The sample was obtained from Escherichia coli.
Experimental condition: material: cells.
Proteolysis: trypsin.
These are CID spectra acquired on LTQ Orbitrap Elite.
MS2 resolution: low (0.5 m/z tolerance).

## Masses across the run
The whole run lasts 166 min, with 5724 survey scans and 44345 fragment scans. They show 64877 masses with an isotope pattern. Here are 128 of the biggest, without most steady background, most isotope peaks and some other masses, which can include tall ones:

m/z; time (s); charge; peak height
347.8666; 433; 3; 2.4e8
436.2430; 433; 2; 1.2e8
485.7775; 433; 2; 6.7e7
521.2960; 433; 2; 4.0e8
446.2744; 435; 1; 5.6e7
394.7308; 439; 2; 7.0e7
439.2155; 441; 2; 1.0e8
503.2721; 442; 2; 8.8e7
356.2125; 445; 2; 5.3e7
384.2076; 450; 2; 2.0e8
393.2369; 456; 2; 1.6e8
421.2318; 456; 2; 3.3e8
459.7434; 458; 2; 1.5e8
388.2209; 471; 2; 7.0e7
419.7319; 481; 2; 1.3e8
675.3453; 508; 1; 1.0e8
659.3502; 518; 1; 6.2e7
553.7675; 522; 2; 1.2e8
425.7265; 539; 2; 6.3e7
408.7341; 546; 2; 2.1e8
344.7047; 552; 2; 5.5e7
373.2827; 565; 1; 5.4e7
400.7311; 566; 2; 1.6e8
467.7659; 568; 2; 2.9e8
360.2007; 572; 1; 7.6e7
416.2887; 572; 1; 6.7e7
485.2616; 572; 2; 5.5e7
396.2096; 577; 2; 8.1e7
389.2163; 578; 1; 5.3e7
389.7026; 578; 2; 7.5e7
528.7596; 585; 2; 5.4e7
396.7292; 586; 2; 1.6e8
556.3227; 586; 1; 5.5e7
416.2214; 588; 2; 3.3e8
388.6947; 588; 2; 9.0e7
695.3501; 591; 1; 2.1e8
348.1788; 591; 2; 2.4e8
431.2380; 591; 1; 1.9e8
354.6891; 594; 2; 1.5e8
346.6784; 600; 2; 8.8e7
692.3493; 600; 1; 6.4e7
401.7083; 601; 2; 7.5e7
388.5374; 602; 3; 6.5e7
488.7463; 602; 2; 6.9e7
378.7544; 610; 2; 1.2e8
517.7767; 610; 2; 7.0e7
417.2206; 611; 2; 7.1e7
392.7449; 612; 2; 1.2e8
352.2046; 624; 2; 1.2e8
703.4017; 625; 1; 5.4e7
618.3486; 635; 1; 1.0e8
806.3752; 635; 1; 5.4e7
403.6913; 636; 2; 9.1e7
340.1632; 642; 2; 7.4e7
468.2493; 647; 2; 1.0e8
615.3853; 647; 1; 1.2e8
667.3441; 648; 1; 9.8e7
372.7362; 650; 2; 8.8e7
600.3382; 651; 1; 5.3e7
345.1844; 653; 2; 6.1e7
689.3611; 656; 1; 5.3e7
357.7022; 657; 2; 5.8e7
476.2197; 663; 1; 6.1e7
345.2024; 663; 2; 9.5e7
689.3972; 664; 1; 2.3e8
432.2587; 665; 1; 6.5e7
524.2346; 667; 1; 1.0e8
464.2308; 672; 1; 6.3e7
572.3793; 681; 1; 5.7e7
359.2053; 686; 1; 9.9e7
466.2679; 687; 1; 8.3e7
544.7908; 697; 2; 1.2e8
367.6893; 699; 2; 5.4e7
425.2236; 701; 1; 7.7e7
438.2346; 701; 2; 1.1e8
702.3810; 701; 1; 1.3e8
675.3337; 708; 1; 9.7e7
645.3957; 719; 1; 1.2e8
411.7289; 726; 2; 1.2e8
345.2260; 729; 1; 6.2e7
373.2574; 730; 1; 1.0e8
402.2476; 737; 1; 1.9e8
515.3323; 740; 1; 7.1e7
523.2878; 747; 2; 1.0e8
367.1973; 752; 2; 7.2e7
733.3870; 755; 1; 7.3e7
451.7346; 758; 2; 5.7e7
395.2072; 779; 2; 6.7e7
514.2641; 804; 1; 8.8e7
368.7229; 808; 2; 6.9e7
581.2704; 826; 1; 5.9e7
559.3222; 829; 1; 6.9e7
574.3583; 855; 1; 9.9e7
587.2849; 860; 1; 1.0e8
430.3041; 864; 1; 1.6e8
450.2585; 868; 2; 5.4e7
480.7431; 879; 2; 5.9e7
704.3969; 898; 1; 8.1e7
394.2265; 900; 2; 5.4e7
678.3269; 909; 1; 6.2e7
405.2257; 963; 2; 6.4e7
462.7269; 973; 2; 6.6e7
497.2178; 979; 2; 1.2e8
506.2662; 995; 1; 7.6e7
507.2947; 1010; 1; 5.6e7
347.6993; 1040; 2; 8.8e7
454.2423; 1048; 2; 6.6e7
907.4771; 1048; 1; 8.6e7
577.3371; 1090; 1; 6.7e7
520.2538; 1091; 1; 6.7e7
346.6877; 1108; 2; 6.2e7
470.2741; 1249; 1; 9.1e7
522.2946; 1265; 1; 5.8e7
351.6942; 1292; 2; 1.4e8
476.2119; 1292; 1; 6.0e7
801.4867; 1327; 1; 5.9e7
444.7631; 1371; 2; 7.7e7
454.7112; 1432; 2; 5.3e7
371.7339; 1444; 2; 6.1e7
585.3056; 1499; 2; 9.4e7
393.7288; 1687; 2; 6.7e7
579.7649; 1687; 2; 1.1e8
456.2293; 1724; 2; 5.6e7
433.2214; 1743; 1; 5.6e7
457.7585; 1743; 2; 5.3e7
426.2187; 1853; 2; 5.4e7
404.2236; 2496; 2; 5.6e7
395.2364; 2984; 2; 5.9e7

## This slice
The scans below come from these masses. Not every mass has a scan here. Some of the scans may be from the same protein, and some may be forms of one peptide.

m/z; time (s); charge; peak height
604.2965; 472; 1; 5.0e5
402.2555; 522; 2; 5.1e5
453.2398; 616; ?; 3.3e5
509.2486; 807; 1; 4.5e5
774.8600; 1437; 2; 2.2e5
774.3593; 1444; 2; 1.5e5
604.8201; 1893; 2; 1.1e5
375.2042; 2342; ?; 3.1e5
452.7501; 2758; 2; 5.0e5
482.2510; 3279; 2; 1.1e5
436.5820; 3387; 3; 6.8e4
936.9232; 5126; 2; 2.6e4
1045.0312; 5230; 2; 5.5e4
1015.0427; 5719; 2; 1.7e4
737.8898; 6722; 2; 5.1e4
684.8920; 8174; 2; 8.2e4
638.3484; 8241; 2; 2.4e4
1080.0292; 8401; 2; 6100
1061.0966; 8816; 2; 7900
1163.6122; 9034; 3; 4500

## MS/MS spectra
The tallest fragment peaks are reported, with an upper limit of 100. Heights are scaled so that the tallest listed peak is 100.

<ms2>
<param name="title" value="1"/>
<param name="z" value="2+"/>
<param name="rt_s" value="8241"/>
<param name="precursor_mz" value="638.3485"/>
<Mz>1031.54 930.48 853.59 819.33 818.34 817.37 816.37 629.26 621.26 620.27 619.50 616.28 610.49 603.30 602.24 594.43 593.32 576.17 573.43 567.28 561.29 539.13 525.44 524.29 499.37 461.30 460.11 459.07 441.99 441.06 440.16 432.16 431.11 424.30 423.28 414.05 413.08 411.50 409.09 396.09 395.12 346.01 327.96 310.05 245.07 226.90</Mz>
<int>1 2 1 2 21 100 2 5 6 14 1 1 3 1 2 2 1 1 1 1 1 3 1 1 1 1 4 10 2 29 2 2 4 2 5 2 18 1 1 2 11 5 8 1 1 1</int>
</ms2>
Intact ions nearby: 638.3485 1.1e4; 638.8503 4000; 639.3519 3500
Proposed peptide: EDTIPFLEALK 99%
Source protein: GMP/IMP nucleotidase YrfG (yrfG, P64636)
Identified fragments: 817.37 [y7], 930.48 [y8], 346.01 [b3], 459.07 [b4], 327.96 [b3-H2O], 441.06 [b4-H2O], 539.13 [b5-NH3], 431.11 [a4], 629.26 [prec-H2O++], 441.99 [b4-H2O iso1], 818.34 [y7 iso1]

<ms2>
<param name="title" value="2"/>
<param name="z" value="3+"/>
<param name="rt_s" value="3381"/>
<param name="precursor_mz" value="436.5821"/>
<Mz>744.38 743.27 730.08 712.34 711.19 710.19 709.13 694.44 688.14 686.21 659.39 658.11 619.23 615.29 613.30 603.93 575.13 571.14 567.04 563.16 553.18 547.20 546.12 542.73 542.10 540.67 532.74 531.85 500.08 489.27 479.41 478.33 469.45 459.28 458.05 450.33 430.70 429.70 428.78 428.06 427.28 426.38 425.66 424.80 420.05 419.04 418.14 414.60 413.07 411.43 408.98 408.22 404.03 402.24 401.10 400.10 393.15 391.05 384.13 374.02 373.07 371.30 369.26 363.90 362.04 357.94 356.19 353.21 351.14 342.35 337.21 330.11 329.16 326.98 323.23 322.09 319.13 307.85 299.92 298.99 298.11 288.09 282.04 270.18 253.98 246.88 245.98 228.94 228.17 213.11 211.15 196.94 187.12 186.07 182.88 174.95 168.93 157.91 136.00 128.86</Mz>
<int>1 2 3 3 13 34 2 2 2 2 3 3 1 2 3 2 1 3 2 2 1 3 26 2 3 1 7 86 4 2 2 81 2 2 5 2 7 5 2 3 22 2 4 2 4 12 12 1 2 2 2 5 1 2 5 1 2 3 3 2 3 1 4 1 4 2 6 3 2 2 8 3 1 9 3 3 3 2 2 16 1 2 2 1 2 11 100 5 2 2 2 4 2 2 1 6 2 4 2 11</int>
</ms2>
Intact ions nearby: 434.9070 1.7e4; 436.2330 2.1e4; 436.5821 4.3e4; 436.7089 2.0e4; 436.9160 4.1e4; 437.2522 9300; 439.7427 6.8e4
Proposed peptide: (-17.03)-QIKPLMRPDAR 99%
Source protein: Glycerol-3-phosphate dehydrogenase [NAD(P)+] (gpsA, P0A6S9)
Identified fragments: 174.95 [y1], 245.98 [y2], 458.05 [y4], 478.33 [y8++], 353.21 [b3], 531.85 [b9++], 546.12 [b5-NH3], 298.99 [y5-NH3++ or y5-H2O++], 547.20 [b5-NH3 iso1]

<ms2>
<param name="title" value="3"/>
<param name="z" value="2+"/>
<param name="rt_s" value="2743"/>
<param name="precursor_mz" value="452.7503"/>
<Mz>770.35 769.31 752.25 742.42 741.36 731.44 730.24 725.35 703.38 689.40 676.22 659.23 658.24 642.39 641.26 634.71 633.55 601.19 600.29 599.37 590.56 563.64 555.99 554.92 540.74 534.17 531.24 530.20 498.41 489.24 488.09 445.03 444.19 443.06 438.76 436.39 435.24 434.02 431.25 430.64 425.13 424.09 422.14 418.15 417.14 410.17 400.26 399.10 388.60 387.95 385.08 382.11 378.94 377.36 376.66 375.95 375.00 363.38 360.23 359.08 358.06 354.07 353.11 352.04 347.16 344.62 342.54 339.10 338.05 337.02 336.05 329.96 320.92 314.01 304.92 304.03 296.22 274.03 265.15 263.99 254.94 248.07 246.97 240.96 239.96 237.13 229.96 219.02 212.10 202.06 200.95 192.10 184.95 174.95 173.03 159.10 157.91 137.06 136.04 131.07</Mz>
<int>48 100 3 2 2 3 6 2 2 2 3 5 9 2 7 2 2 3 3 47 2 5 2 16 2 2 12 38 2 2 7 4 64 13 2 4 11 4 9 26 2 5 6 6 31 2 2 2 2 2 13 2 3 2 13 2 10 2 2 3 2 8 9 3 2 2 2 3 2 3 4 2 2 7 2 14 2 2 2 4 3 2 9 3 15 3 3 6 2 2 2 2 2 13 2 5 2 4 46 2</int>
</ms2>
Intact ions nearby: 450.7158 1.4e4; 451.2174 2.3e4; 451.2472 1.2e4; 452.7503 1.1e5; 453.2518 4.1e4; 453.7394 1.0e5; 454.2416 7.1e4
Proposed peptide: MDKLLER 95%
Source protein: Peptidase T (pepT, P65804)
Identified fragments: 174.95 [y1], 304.03 [y2], 417.14 [y3], 530.20 [y4], 658.24 [y5], 246.97 [b2], 375.00 [b3], 488.09 [b4], 601.19 [b5], 730.24 [b6], 641.26 [y5-NH3], 358.06 [b3-NH3], 219.02 [a2], 375.95 [b3 iso1], 418.15 [y3 iso1], 489.24 [b4 iso1], 531.24 [y4 iso1], 642.39 [y5-NH3 iso1], 731.44 [b6 iso1]

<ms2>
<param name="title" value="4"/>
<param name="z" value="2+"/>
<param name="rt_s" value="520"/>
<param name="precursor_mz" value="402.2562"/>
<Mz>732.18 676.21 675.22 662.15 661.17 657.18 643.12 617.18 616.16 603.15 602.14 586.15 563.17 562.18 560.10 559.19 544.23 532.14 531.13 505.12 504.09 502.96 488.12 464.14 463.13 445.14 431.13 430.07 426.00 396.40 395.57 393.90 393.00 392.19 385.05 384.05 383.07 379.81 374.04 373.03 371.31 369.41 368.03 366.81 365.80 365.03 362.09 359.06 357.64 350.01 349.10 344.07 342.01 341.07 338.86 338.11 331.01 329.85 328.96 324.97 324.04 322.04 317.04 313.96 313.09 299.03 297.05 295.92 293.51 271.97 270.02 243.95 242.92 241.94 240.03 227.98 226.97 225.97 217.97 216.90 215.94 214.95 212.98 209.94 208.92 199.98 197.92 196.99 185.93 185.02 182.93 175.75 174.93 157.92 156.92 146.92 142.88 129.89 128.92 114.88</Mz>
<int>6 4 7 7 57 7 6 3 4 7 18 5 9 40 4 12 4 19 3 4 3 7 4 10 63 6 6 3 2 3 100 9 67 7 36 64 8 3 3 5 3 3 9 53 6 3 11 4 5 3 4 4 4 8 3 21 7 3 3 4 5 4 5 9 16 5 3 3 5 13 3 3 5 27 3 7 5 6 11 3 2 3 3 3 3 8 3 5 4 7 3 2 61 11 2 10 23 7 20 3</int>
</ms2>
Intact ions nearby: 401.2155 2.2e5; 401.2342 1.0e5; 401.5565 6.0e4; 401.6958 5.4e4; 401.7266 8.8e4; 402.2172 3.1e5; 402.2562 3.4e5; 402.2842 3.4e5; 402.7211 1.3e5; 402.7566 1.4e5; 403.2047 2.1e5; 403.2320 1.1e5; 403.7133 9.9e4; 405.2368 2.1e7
Proposed peptide: AGLVTSKK 98%
Source protein: Uncharacterized protein YaiL (yaiL, P51024)
Identified fragments: 146.92 [y1], 362.09 [y3], 463.13 [y4], 562.18 [y5], 338.11 [y6++], 366.81 [y7++], 128.92 [b2], 241.94 [b3], 341.07 [b4], 344.07 [y3-H2O], 445.14 [y4-H2O], 544.23 [y5-H2O], 313.09 [a4], 393.00 [prec-H2O++], 464.14 [y4 iso1], 563.17 [y5 iso1]

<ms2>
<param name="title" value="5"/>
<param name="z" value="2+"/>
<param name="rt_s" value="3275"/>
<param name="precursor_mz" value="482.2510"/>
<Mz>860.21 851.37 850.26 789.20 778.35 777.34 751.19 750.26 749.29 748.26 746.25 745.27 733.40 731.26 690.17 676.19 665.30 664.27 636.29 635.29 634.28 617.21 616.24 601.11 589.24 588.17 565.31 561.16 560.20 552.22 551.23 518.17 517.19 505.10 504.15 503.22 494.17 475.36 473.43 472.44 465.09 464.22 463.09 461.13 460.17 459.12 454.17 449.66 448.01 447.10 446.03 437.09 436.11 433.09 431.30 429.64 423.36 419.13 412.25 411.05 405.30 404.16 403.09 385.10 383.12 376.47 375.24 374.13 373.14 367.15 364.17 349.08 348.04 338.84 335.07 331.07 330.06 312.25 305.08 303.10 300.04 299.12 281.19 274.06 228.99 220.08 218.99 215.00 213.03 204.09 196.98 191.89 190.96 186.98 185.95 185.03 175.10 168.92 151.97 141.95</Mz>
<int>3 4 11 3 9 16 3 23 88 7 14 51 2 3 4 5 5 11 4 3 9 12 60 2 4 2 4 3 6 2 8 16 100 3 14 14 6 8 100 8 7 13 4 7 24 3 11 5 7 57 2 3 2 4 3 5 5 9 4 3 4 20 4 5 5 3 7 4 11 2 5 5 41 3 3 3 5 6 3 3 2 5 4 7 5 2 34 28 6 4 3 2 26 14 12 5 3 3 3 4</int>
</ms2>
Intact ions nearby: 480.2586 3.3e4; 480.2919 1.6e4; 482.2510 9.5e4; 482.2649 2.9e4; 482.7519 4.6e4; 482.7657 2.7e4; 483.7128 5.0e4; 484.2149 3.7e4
Proposed peptide: AFEVGGEVR 99%
Source protein: Purine nucleoside phosphorylase YfiH (yfiH, P33644)
Identified fragments: 175.10 [y1], 274.06 [y2], 403.09 [y3], 460.17 [y4], 517.19 [y5], 616.24 [y6], 745.27 [y7], 373.14 [y7++], 218.99 [b2], 348.04 [b3], 447.10 [b4], 504.15 [b5], 690.17 [b7], 789.20 [b8], 385.10 [y3-H2O], 330.06 [b3-H2O], 190.96 [a2], 419.13 [a4], 473.43 [prec-H2O++], 448.01 [b4 iso1], 461.13 [y4 iso1], 505.10 [b5 iso1], 518.17 [y5 iso1], 617.21 [y6 iso1], 746.25 [y7 iso1]

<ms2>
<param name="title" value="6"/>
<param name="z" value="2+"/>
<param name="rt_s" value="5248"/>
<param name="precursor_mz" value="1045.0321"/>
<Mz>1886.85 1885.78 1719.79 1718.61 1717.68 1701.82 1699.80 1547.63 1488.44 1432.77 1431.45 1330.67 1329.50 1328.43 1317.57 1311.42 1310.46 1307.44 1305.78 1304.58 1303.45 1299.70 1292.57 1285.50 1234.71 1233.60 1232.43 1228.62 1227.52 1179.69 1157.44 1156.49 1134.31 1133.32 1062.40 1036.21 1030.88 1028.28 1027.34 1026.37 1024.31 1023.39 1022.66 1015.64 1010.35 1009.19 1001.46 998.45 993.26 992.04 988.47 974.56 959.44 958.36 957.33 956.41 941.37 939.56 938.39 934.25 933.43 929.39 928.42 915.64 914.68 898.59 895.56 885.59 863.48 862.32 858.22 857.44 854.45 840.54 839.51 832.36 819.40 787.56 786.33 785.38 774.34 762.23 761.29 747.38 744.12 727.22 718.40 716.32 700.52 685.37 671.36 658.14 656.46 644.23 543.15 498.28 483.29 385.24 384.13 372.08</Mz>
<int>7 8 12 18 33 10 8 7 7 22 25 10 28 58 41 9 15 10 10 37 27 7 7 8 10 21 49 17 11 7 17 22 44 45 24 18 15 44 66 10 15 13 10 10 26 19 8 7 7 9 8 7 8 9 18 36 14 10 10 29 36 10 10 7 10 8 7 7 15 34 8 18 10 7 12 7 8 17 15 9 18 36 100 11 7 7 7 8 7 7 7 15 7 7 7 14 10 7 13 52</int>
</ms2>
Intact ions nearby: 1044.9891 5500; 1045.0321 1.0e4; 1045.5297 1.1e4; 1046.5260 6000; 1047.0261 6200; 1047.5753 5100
Proposed peptide: TAQELDKAVAEATPYEPAGK 99%
Source protein: PTS system fructose-specific EIIB'BC component (fruA, P20966)
Identified fragments: 372.08 [y4], 761.29 [y7], 862.32 [y8], 933.43 [y9], 1062.40 [y10], 1133.32 [y11], 1232.43 [y12], 1303.45 [y13], 716.32 [y14++], 543.15 [b5], 658.14 [b6], 786.33 [b7], 857.44 [b8], 956.41 [b9], 1027.34 [b10], 1156.49 [b11], 1227.52 [b12], 1328.43 [b13], 1717.68 [b16], 1885.78 [b18], 744.12 [y7-NH3], 1285.50 [y13-H2O], 938.39 [b9-H2O], 1010.35 [b10-NH3], 1310.46 [b13-H2O], 928.42 [a9], 1036.21 [prec-H2O++], 762.23 [y7 iso1], 863.48 [y8 iso1], 957.33 [b9 iso1], 1028.28 [b10 iso1], 1157.44 [b11 iso1], 1233.60 [y12 iso1], 1311.42 [b13-H2O iso1], 1329.50 [b13 iso1], 1718.61 [b16 iso1], 1886.85 [b18 iso1]

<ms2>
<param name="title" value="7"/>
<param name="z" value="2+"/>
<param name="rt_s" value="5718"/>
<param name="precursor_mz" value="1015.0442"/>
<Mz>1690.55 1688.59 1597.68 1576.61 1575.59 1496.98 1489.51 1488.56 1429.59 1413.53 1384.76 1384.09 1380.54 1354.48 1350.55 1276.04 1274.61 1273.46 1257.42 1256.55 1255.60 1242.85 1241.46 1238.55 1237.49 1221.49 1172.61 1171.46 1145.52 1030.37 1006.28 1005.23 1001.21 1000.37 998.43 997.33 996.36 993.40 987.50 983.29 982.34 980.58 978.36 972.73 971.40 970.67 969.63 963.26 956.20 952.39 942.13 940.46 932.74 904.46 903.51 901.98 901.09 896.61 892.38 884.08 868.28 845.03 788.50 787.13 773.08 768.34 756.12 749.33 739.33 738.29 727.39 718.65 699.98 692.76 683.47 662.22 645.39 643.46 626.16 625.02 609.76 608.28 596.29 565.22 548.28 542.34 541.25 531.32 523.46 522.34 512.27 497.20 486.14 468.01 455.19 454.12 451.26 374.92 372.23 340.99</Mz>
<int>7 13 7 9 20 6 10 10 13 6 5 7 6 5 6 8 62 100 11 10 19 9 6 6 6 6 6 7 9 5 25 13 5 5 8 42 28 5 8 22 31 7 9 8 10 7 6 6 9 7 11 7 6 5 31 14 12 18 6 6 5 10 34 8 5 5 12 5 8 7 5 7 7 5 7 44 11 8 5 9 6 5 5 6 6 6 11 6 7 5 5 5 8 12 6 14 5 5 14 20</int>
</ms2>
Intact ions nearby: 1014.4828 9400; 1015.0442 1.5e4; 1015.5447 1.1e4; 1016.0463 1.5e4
Proposed peptide: NIILSSQPGTDDRVTWVK 99%
Source protein: Dihydrofolate reductase (folA, P0ABQ4)
Identified fragments: 903.51 [y7], 1273.46 [y11], 1488.56 [y13], 1575.59 [y14], 1688.59 [y15], 845.03 [y15++], 340.99 [b3], 454.12 [b4], 541.25 [b5], 756.12 [b7], 1241.46 [b12], 1597.68 [b15], 1000.37 [y8-H2O], 1255.60 [y11-H2O], 738.29 [b7-H2O], 739.33 [b7-NH3], 993.40 [b10-H2O], 1380.54 [b13-NH3], 788.50 [y6 or y14++], 455.19 [b4 iso1], 904.46 [y7 iso1], 1256.55 [y11-H2O iso1], 1274.61 [y11 iso1], 1489.51 [y13 iso1], 1576.61 [y14 iso1]

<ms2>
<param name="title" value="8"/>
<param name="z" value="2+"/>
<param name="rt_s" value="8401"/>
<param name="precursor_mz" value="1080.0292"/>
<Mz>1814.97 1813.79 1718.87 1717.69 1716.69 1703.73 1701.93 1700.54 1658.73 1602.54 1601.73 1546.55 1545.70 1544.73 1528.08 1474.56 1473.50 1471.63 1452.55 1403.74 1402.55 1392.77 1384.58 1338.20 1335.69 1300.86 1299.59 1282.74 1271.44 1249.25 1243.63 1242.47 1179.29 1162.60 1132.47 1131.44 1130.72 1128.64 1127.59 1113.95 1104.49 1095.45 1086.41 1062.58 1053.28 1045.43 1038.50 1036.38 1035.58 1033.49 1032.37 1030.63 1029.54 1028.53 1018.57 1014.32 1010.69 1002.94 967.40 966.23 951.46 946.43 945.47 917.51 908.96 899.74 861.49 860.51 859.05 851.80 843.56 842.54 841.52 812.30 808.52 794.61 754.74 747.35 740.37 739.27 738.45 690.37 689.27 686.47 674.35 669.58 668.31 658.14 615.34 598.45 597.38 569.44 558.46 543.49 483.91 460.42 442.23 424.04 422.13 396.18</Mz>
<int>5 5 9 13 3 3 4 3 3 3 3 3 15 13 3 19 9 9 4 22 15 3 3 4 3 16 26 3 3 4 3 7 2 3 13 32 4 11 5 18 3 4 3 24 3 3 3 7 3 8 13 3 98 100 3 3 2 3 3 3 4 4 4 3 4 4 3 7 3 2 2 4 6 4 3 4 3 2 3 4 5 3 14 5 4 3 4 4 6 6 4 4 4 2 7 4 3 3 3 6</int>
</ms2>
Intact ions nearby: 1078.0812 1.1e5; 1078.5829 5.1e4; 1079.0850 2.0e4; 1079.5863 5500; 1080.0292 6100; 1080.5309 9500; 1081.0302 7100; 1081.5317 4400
Proposed peptide: SVDEAIAACGDVPEIMVIGGGR 99%
Source protein: Dihydrofolate reductase (folA, P0ABQ4)
Identified fragments: 689.27 [y7], 1028.53 [y10], 1127.59 [y11], 1299.59 [y13], 1402.55 [y14], 1473.50 [y15], 1544.73 [y16], 615.34 [b6], 1032.37 [b11], 1131.44 [b12], 1601.73 [b16], 1813.79 [b18], 442.23 [y5-NH3], 1384.58 [y14-H2O], 668.31 [b7-H2O], 1014.32 [b11-H2O], 1452.55 [b15-H2O], 690.37 [y7 iso1], 1033.49 [b11 iso1], 1132.47 [b12 iso1], 1602.54 [b16 iso1], 1814.97 [b18 iso1]

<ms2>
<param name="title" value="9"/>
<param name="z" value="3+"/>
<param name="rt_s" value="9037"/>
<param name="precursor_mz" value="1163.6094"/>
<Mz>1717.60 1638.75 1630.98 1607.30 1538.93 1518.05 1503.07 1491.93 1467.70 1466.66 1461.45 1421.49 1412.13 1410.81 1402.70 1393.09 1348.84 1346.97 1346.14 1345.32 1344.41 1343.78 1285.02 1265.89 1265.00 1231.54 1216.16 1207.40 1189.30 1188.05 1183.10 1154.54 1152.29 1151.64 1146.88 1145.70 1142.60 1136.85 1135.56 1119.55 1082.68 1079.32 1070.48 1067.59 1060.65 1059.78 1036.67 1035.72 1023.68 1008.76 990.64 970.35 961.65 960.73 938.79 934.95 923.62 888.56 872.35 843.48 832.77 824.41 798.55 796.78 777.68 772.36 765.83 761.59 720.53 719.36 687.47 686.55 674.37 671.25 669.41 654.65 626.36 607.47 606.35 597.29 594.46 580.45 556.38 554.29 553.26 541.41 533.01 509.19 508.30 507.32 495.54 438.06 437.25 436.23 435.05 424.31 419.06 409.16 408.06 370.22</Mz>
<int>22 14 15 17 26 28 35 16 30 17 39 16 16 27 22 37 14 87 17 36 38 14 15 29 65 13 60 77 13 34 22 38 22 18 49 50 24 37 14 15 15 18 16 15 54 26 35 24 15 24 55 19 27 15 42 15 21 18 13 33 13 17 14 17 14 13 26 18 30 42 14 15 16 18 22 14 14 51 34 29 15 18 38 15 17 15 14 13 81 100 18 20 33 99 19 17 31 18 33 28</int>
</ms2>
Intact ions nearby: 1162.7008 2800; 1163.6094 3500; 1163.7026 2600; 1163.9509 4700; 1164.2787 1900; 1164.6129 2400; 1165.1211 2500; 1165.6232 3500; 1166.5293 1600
Proposed peptide: AVGWAALQ(+0.98)YVQPGTIVGVGTGSTAAHFIDALGTMK 30% / AVGWAALQYVQPGTIVGVGTGSTAAHFIDALGTMK with an M+1 precursor 10% / AVGWAALQYVQ(+0.98)PGTIVGVGTGSTAAHFIDALGTMK 5% / anything else 55%
Source protein: Ribose-5-phosphate isomerase A (rpiA, P0A7Z2), if the peptide is right
Identified fragments, taking the likeliest candidate: 436.23 [y4], 1023.68 [y21++], 1265.00 [y26++], 843.48 [y26+++], 1410.81 [y28++], 1467.70 [y29++], 1503.07 [y30++], 556.38 [b6], 669.41 [b7], 798.55 [b8], 961.65 [b9], 1060.65 [b10], 437.25 [y4 iso1]

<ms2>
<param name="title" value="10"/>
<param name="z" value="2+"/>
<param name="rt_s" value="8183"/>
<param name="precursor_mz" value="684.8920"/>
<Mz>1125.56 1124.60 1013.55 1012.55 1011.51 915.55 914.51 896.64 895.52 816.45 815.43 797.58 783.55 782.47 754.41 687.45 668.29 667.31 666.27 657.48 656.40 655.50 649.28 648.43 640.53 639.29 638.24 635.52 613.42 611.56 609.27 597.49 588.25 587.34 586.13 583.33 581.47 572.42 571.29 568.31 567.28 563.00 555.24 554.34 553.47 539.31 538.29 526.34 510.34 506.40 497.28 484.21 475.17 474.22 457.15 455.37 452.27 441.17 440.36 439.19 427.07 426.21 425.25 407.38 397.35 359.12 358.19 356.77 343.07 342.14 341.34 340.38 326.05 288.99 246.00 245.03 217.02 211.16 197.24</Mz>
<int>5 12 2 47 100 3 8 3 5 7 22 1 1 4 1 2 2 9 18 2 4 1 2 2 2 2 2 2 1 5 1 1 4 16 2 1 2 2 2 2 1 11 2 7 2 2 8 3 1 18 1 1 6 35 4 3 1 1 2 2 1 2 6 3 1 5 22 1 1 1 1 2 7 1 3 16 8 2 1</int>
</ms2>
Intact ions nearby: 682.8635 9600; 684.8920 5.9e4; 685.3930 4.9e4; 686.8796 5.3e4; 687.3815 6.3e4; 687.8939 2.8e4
Proposed peptide: FPLPVEVIPMAR 99%
Source protein: Ribose-5-phosphate isomerase A (rpiA, P0A7Z2)
Identified fragments: 474.22 [y4], 587.34 [y5], 815.43 [y7], 914.51 [y8], 1011.51 [y9], 506.40 [y9++], 1124.60 [y10], 563.00 [y10++], 611.56 [y11++], 245.03 [b2], 358.19 [b3], 455.37 [b4], 554.34 [b5], 782.47 [b7], 895.52 [b8], 457.15 [y4-NH3], 217.02 [a2], 526.34 [a5], 475.17 [y4 iso1], 555.24 [b5 iso1], 588.25 [y5 iso1], 783.55 [b7 iso1], 816.45 [y7 iso1], 896.64 [b8 iso1], 915.55 [y8 iso1], 1012.55 [y9 iso1], 1125.56 [y10 iso1]

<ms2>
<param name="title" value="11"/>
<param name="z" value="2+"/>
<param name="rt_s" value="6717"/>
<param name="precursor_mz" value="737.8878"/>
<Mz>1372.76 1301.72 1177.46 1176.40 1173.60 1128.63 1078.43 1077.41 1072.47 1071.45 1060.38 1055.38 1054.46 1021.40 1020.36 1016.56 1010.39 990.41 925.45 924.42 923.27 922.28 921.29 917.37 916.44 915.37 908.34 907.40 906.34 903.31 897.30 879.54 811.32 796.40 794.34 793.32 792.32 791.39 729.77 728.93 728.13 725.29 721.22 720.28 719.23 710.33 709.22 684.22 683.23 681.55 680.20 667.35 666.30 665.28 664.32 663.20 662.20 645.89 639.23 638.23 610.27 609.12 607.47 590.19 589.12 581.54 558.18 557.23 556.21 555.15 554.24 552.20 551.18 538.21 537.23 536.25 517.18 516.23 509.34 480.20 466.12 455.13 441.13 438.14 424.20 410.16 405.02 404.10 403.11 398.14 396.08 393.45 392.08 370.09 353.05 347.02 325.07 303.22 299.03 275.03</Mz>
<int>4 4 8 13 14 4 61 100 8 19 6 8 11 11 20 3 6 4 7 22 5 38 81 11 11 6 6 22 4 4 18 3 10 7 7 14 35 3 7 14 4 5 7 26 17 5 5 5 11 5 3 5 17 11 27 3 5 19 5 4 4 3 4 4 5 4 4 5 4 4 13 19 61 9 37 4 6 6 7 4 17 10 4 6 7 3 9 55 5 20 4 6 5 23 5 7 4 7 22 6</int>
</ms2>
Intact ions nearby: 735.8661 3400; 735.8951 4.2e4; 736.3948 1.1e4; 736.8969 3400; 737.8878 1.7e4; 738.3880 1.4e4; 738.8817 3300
Proposed peptide: LANVGVEQIFGGDR 99%
Source protein: Purine nucleoside phosphorylase YfiH (yfiH, P33644)
Identified fragments: 347.02 [y3], 404.10 [y4], 551.18 [y5], 664.32 [y6], 792.32 [y7], 921.29 [y8], 1020.36 [y9], 1077.41 [y10], 1176.40 [y11], 645.89 [y12++], 299.03 [b3], 398.14 [b4], 455.13 [b5], 554.24 [b6], 683.23 [b7], 811.32 [b8], 924.42 [b9], 1071.45 [b10], 1128.63 [b11], 903.31 [y8-H2O], 1060.38 [y10-NH3], 438.14 [b5-NH3], 536.25 [b6-H2O], 537.23 [b6-NH3], 666.30 [b7-NH3], 906.34 [b9-H2O], 907.40 [b9-NH3], 1054.46 [b10-NH3], 370.09 [a4], 728.93 [prec-H2O++], 405.02 [y4 iso1], 538.21 [b6-NH3 iso1], 552.20 [y5 iso1], 555.15 [b6 iso1], 667.35 [b7-NH3 iso1], 684.22 [b7 iso1], 908.34 [b9-NH3 iso1], 922.28 [y8 iso1], 925.45 [b9 iso1], 1021.40 [y9 iso1], 1055.38 [b10-NH3 iso1], 1072.47 [b10 iso1], 1078.43 [y10 iso1], 1177.46 [y11 iso1]

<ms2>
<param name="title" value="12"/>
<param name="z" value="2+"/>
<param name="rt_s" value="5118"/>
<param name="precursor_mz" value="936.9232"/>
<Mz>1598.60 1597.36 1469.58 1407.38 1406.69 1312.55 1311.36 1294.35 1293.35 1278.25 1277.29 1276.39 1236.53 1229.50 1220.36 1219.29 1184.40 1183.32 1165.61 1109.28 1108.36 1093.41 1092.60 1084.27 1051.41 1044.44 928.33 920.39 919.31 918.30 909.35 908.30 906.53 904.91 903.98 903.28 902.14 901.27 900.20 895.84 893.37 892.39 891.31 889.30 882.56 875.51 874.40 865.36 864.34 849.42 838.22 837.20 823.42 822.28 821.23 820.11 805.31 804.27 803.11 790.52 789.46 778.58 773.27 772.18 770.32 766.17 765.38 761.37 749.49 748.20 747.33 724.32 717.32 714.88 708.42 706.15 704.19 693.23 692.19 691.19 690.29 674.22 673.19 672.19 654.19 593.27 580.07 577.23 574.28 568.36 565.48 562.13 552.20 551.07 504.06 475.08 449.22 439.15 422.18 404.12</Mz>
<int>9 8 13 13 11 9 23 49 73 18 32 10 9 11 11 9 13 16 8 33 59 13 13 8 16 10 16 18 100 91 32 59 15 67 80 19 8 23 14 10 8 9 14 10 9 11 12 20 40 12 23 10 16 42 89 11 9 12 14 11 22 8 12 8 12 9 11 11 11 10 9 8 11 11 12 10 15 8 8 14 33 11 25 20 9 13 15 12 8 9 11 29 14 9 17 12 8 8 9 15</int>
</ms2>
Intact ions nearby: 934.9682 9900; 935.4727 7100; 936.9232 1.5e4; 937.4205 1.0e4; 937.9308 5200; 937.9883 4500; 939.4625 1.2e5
Proposed peptide: FGMMLGQGM(+15.99)DVQSAQEK 99%
Source protein: Glycerol-3-phosphate dehydrogenase [NAD(P)+] (gpsA, P0A6S9)
Identified fragments: 404.12 [y3], 475.08 [y4], 690.29 [y6], 789.46 [y7], 903.98 [y8], 1051.41 [y9], 1108.36 [y10], 1236.53 [y11], 1293.35 [y12], 1406.69 [y13], 580.07 [b5], 765.38 [b7], 1084.27 [b10], 1183.32 [b11], 1311.36 [b12], 1469.58 [b14], 1597.36 [b15], 672.19 [y6-H2O], 673.19 [y6-NH3], 747.33 [b7-H2O], 748.20 [b7-NH3], 439.15 [a4], 552.20 [a5], 562.13 [y5 or b5-H2O], 674.22 [y6-NH3 iso1], 691.19 [y6 iso1], 790.52 [y7 iso1], 1109.28 [y10 iso1], 1184.40 [b11 iso1], 1294.35 [y12 iso1], 1312.55 [b12 iso1]

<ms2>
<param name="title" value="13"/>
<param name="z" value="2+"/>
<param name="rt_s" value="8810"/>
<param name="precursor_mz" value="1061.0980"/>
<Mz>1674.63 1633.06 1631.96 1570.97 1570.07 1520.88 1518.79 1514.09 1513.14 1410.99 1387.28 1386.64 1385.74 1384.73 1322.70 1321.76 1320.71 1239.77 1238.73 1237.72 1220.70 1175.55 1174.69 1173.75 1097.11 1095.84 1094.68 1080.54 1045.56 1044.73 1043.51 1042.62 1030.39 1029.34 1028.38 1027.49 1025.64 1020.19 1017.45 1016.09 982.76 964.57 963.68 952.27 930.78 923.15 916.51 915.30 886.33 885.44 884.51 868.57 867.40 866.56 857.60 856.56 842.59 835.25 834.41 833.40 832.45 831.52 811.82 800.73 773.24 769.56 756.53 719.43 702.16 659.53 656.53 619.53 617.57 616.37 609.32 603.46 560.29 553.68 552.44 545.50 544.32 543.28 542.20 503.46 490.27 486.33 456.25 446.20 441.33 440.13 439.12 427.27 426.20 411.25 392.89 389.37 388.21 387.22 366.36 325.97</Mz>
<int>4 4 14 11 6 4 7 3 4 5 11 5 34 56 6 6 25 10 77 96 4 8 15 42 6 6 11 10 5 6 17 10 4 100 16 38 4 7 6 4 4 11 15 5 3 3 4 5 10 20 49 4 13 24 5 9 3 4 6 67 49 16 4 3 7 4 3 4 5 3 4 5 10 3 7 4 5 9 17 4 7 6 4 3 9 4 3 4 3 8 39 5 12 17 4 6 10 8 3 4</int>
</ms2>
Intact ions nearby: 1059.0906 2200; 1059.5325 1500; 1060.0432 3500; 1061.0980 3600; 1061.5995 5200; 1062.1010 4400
Proposed peptide: (-17.03)-QVDILGKFPLPVEVIPM(+15.99)AR 99%
Source protein: Ribose-5-phosphate isomerase A (rpiA, P0A7Z2)
Identified fragments: 490.27 [y4], 603.46 [y5], 831.52 [y7], 1027.49 [y9], 1237.72 [y11], 619.53 [y11++], 1384.73 [y12], 439.12 [b4], 552.44 [b5], 609.32 [b6], 884.51 [b8], 1094.68 [b10], 1518.79 [b14], 1631.96 [b15], 1220.70 [y11-NH3], 719.43 [b7-H2O], 866.56 [b8-H2O], 963.68 [b9-H2O], 1173.75 [b11-H2O], 411.25 [a4], 856.56 [a8], 440.13 [b4 iso1], 885.44 [b8 iso1], 1028.38 [y9 iso1], 1095.84 [b10 iso1], 1238.73 [y11 iso1], 1385.74 [y12 iso1], 1633.06 [b15 iso1]

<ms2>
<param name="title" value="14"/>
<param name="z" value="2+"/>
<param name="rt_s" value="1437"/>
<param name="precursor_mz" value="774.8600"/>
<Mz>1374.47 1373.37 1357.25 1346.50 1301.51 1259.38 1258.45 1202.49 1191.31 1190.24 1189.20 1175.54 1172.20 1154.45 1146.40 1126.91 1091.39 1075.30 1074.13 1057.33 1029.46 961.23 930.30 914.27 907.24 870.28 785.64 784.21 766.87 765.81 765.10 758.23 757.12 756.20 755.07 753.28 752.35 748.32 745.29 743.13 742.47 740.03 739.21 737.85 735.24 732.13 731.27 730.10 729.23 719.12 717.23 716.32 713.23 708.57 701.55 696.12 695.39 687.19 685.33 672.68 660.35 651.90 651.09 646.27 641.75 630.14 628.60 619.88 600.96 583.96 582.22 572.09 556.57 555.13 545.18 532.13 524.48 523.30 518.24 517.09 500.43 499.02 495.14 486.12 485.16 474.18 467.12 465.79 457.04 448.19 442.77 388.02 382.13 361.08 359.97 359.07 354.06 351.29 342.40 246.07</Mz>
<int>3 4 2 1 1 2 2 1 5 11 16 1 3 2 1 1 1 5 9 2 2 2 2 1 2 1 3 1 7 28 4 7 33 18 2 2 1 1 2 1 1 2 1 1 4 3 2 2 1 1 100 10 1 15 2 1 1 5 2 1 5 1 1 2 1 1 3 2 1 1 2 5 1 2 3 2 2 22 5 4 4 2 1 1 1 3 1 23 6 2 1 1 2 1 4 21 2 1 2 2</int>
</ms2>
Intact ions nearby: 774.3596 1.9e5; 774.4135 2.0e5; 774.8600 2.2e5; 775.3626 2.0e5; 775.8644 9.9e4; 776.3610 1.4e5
Proposed peptide: DNGTDDQTRADIAR with an M+1 precursor 98%
Source protein: tRNA N6-adenosine threonylcarbamoyltransferase (tsaD, P05852)
Identified fragments: 359.07 [y3], 474.18 [y4], 545.18 [y5], 465.79 [y8++], 523.30 [y9++], 717.23 [y13++], 1074.13 [b10], 1189.20 [b11], 1373.37 [b13], 1172.20 [b11-NH3], 765.10 [prec-H2O++], 1075.30 [b10 iso1], 1190.24 [b11 iso1], 1374.47 [b13 iso1]

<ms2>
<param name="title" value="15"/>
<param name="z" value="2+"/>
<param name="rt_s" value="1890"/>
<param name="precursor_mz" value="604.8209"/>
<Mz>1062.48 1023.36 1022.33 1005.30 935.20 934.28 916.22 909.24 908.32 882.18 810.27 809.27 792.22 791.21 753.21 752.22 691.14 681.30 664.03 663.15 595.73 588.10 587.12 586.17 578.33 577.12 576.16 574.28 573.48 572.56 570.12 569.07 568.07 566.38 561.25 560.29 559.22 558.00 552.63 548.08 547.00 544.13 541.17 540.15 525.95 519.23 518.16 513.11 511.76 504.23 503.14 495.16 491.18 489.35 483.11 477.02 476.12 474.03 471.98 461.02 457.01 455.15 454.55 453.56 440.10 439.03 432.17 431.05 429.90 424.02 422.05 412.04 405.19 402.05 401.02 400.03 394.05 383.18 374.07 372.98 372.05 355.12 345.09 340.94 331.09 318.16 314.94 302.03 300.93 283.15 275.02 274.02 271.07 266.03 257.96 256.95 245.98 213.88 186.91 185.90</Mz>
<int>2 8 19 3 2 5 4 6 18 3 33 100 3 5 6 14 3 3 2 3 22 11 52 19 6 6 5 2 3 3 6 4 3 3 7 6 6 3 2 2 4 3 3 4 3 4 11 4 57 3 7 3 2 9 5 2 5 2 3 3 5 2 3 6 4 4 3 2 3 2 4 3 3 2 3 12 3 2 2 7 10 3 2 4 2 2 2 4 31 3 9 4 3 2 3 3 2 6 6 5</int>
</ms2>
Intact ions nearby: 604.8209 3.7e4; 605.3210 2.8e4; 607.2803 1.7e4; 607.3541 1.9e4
Proposed peptide: SVNVGFSGGEKK 99%
Source protein: Probable ATP-dependent transporter SufC (sufC, P77499)
Identified fragments: 275.02 [y2], 461.02 [y4], 518.16 [y5], 752.22 [y7], 809.27 [y8], 908.32 [y9], 1022.33 [y10], 511.76 [y10++], 186.91 [b2], 300.93 [b3], 400.03 [b4], 457.01 [b5], 691.14 [b7], 934.28 [b10], 1062.48 [b11], 791.21 [y8-H2O], 1005.30 [y10-NH3], 439.03 [b5-H2O], 586.17 [b6-H2O], 916.22 [b10-H2O], 372.05 [a4], 587.12 [b6-NH3 or y6-H2O], 595.73 [prec-H2O++], 401.02 [b4 iso1], 519.23 [y5 iso1], 753.21 [y7 iso1], 810.27 [y8 iso1], 909.24 [y9 iso1], 935.20 [b10 iso1], 1023.36 [y10 iso1]

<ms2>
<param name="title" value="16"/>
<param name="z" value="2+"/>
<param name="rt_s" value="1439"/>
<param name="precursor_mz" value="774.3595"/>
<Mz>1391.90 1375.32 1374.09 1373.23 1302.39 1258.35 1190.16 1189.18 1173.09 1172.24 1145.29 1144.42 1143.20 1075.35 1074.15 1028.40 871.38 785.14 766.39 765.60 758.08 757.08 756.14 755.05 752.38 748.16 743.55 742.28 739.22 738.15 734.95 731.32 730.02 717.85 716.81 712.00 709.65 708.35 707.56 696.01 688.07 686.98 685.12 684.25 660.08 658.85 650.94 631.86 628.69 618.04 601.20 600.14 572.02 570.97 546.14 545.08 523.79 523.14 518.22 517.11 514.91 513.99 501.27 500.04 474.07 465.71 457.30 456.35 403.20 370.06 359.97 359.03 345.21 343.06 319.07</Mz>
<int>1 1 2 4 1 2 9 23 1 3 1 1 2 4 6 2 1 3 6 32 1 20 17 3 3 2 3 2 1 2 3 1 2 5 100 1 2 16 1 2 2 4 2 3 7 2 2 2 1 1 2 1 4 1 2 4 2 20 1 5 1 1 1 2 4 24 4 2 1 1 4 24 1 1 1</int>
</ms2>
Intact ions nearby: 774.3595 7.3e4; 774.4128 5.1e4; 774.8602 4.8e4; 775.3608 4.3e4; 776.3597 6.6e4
Proposed peptide: DNGTDDQTRADIAR 99%
Source protein: tRNA N6-adenosine threonylcarbamoyltransferase (tsaD, P05852)
Identified fragments: 359.03 [y3], 474.07 [y4], 545.08 [y5], 465.71 [y8++], 523.14 [y9++], 716.81 [y13++], 1074.15 [b10], 1189.18 [b11], 1373.23 [b13], 684.25 [y6-NH3], 785.14 [y7-NH3], 1028.40 [y9-NH3], 1172.24 [b11-NH3], 765.60 [prec-H2O++], 546.14 [y5 iso1], 685.12 [y6-NH3 iso1], 1173.09 [b11-NH3 iso1], 1190.16 [b11 iso1], 1374.09 [b13 iso1]

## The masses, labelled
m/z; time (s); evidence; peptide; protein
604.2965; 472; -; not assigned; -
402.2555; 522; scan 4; AGLVTSKK; yaiL
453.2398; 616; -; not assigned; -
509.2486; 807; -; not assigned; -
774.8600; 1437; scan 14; DNGTDDQTRADIAR with an M+1 precursor; tsaD
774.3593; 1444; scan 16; DNGTDDQTRADIAR; tsaD
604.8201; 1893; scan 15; SVNVGFSGGEKK; sufC
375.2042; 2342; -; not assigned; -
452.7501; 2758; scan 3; MDKLLER; pepT
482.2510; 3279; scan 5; AFEVGGEVR; yfiH
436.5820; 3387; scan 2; (-17.03)-QIKPLMRPDAR; gpsA
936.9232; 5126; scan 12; FGMMLGQGM(+15.99)DVQSAQEK; gpsA
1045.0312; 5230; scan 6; TAQELDKAVAEATPYEPAGK; fruA
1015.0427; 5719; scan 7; NIILSSQPGTDDRVTWVK; folA
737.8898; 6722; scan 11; LANVGVEQIFGGDR; yfiH
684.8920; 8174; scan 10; FPLPVEVIPMAR; rpiA
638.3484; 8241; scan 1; EDTIPFLEALK; yrfG
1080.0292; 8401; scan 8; SVDEAIAACGDVPEIMVIGGGR; folA
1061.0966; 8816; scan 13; (-17.03)-QVDILGKFPLPVEVIPM(+15.99)AR; rpiA
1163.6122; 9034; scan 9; AVGWAALQ(+0.98)YVQPGTIVGVGTGSTAAHFIDALGTMK (only a guess); rpiA, if the peptide is right

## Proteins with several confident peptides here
- Scans 2 and 12: 2 peptides of Glycerol-3-phosphate dehydrogenase [NAD(P)+] (gpsA, P0A6S9). These scans cover residues 94-104 and 263-279 of its 339 residues.
- Scans 5 and 11: 2 peptides of Purine nucleoside phosphorylase YfiH (yfiH, P33644). These scans cover residues 161-169 and 202-215 of its 243 residues.
- Scans 7 and 8: 2 peptides of Dihydrofolate reductase (folA, P0ABQ4). These scans cover residues 59-98 of its 159 residues.
- Scans 10 and 13: 2 peptides of Ribose-5-phosphate isomerase A (rpiA, P0A7Z2). These scans cover residues 122-140 of its 219 residues. Scan 9 may belong here too.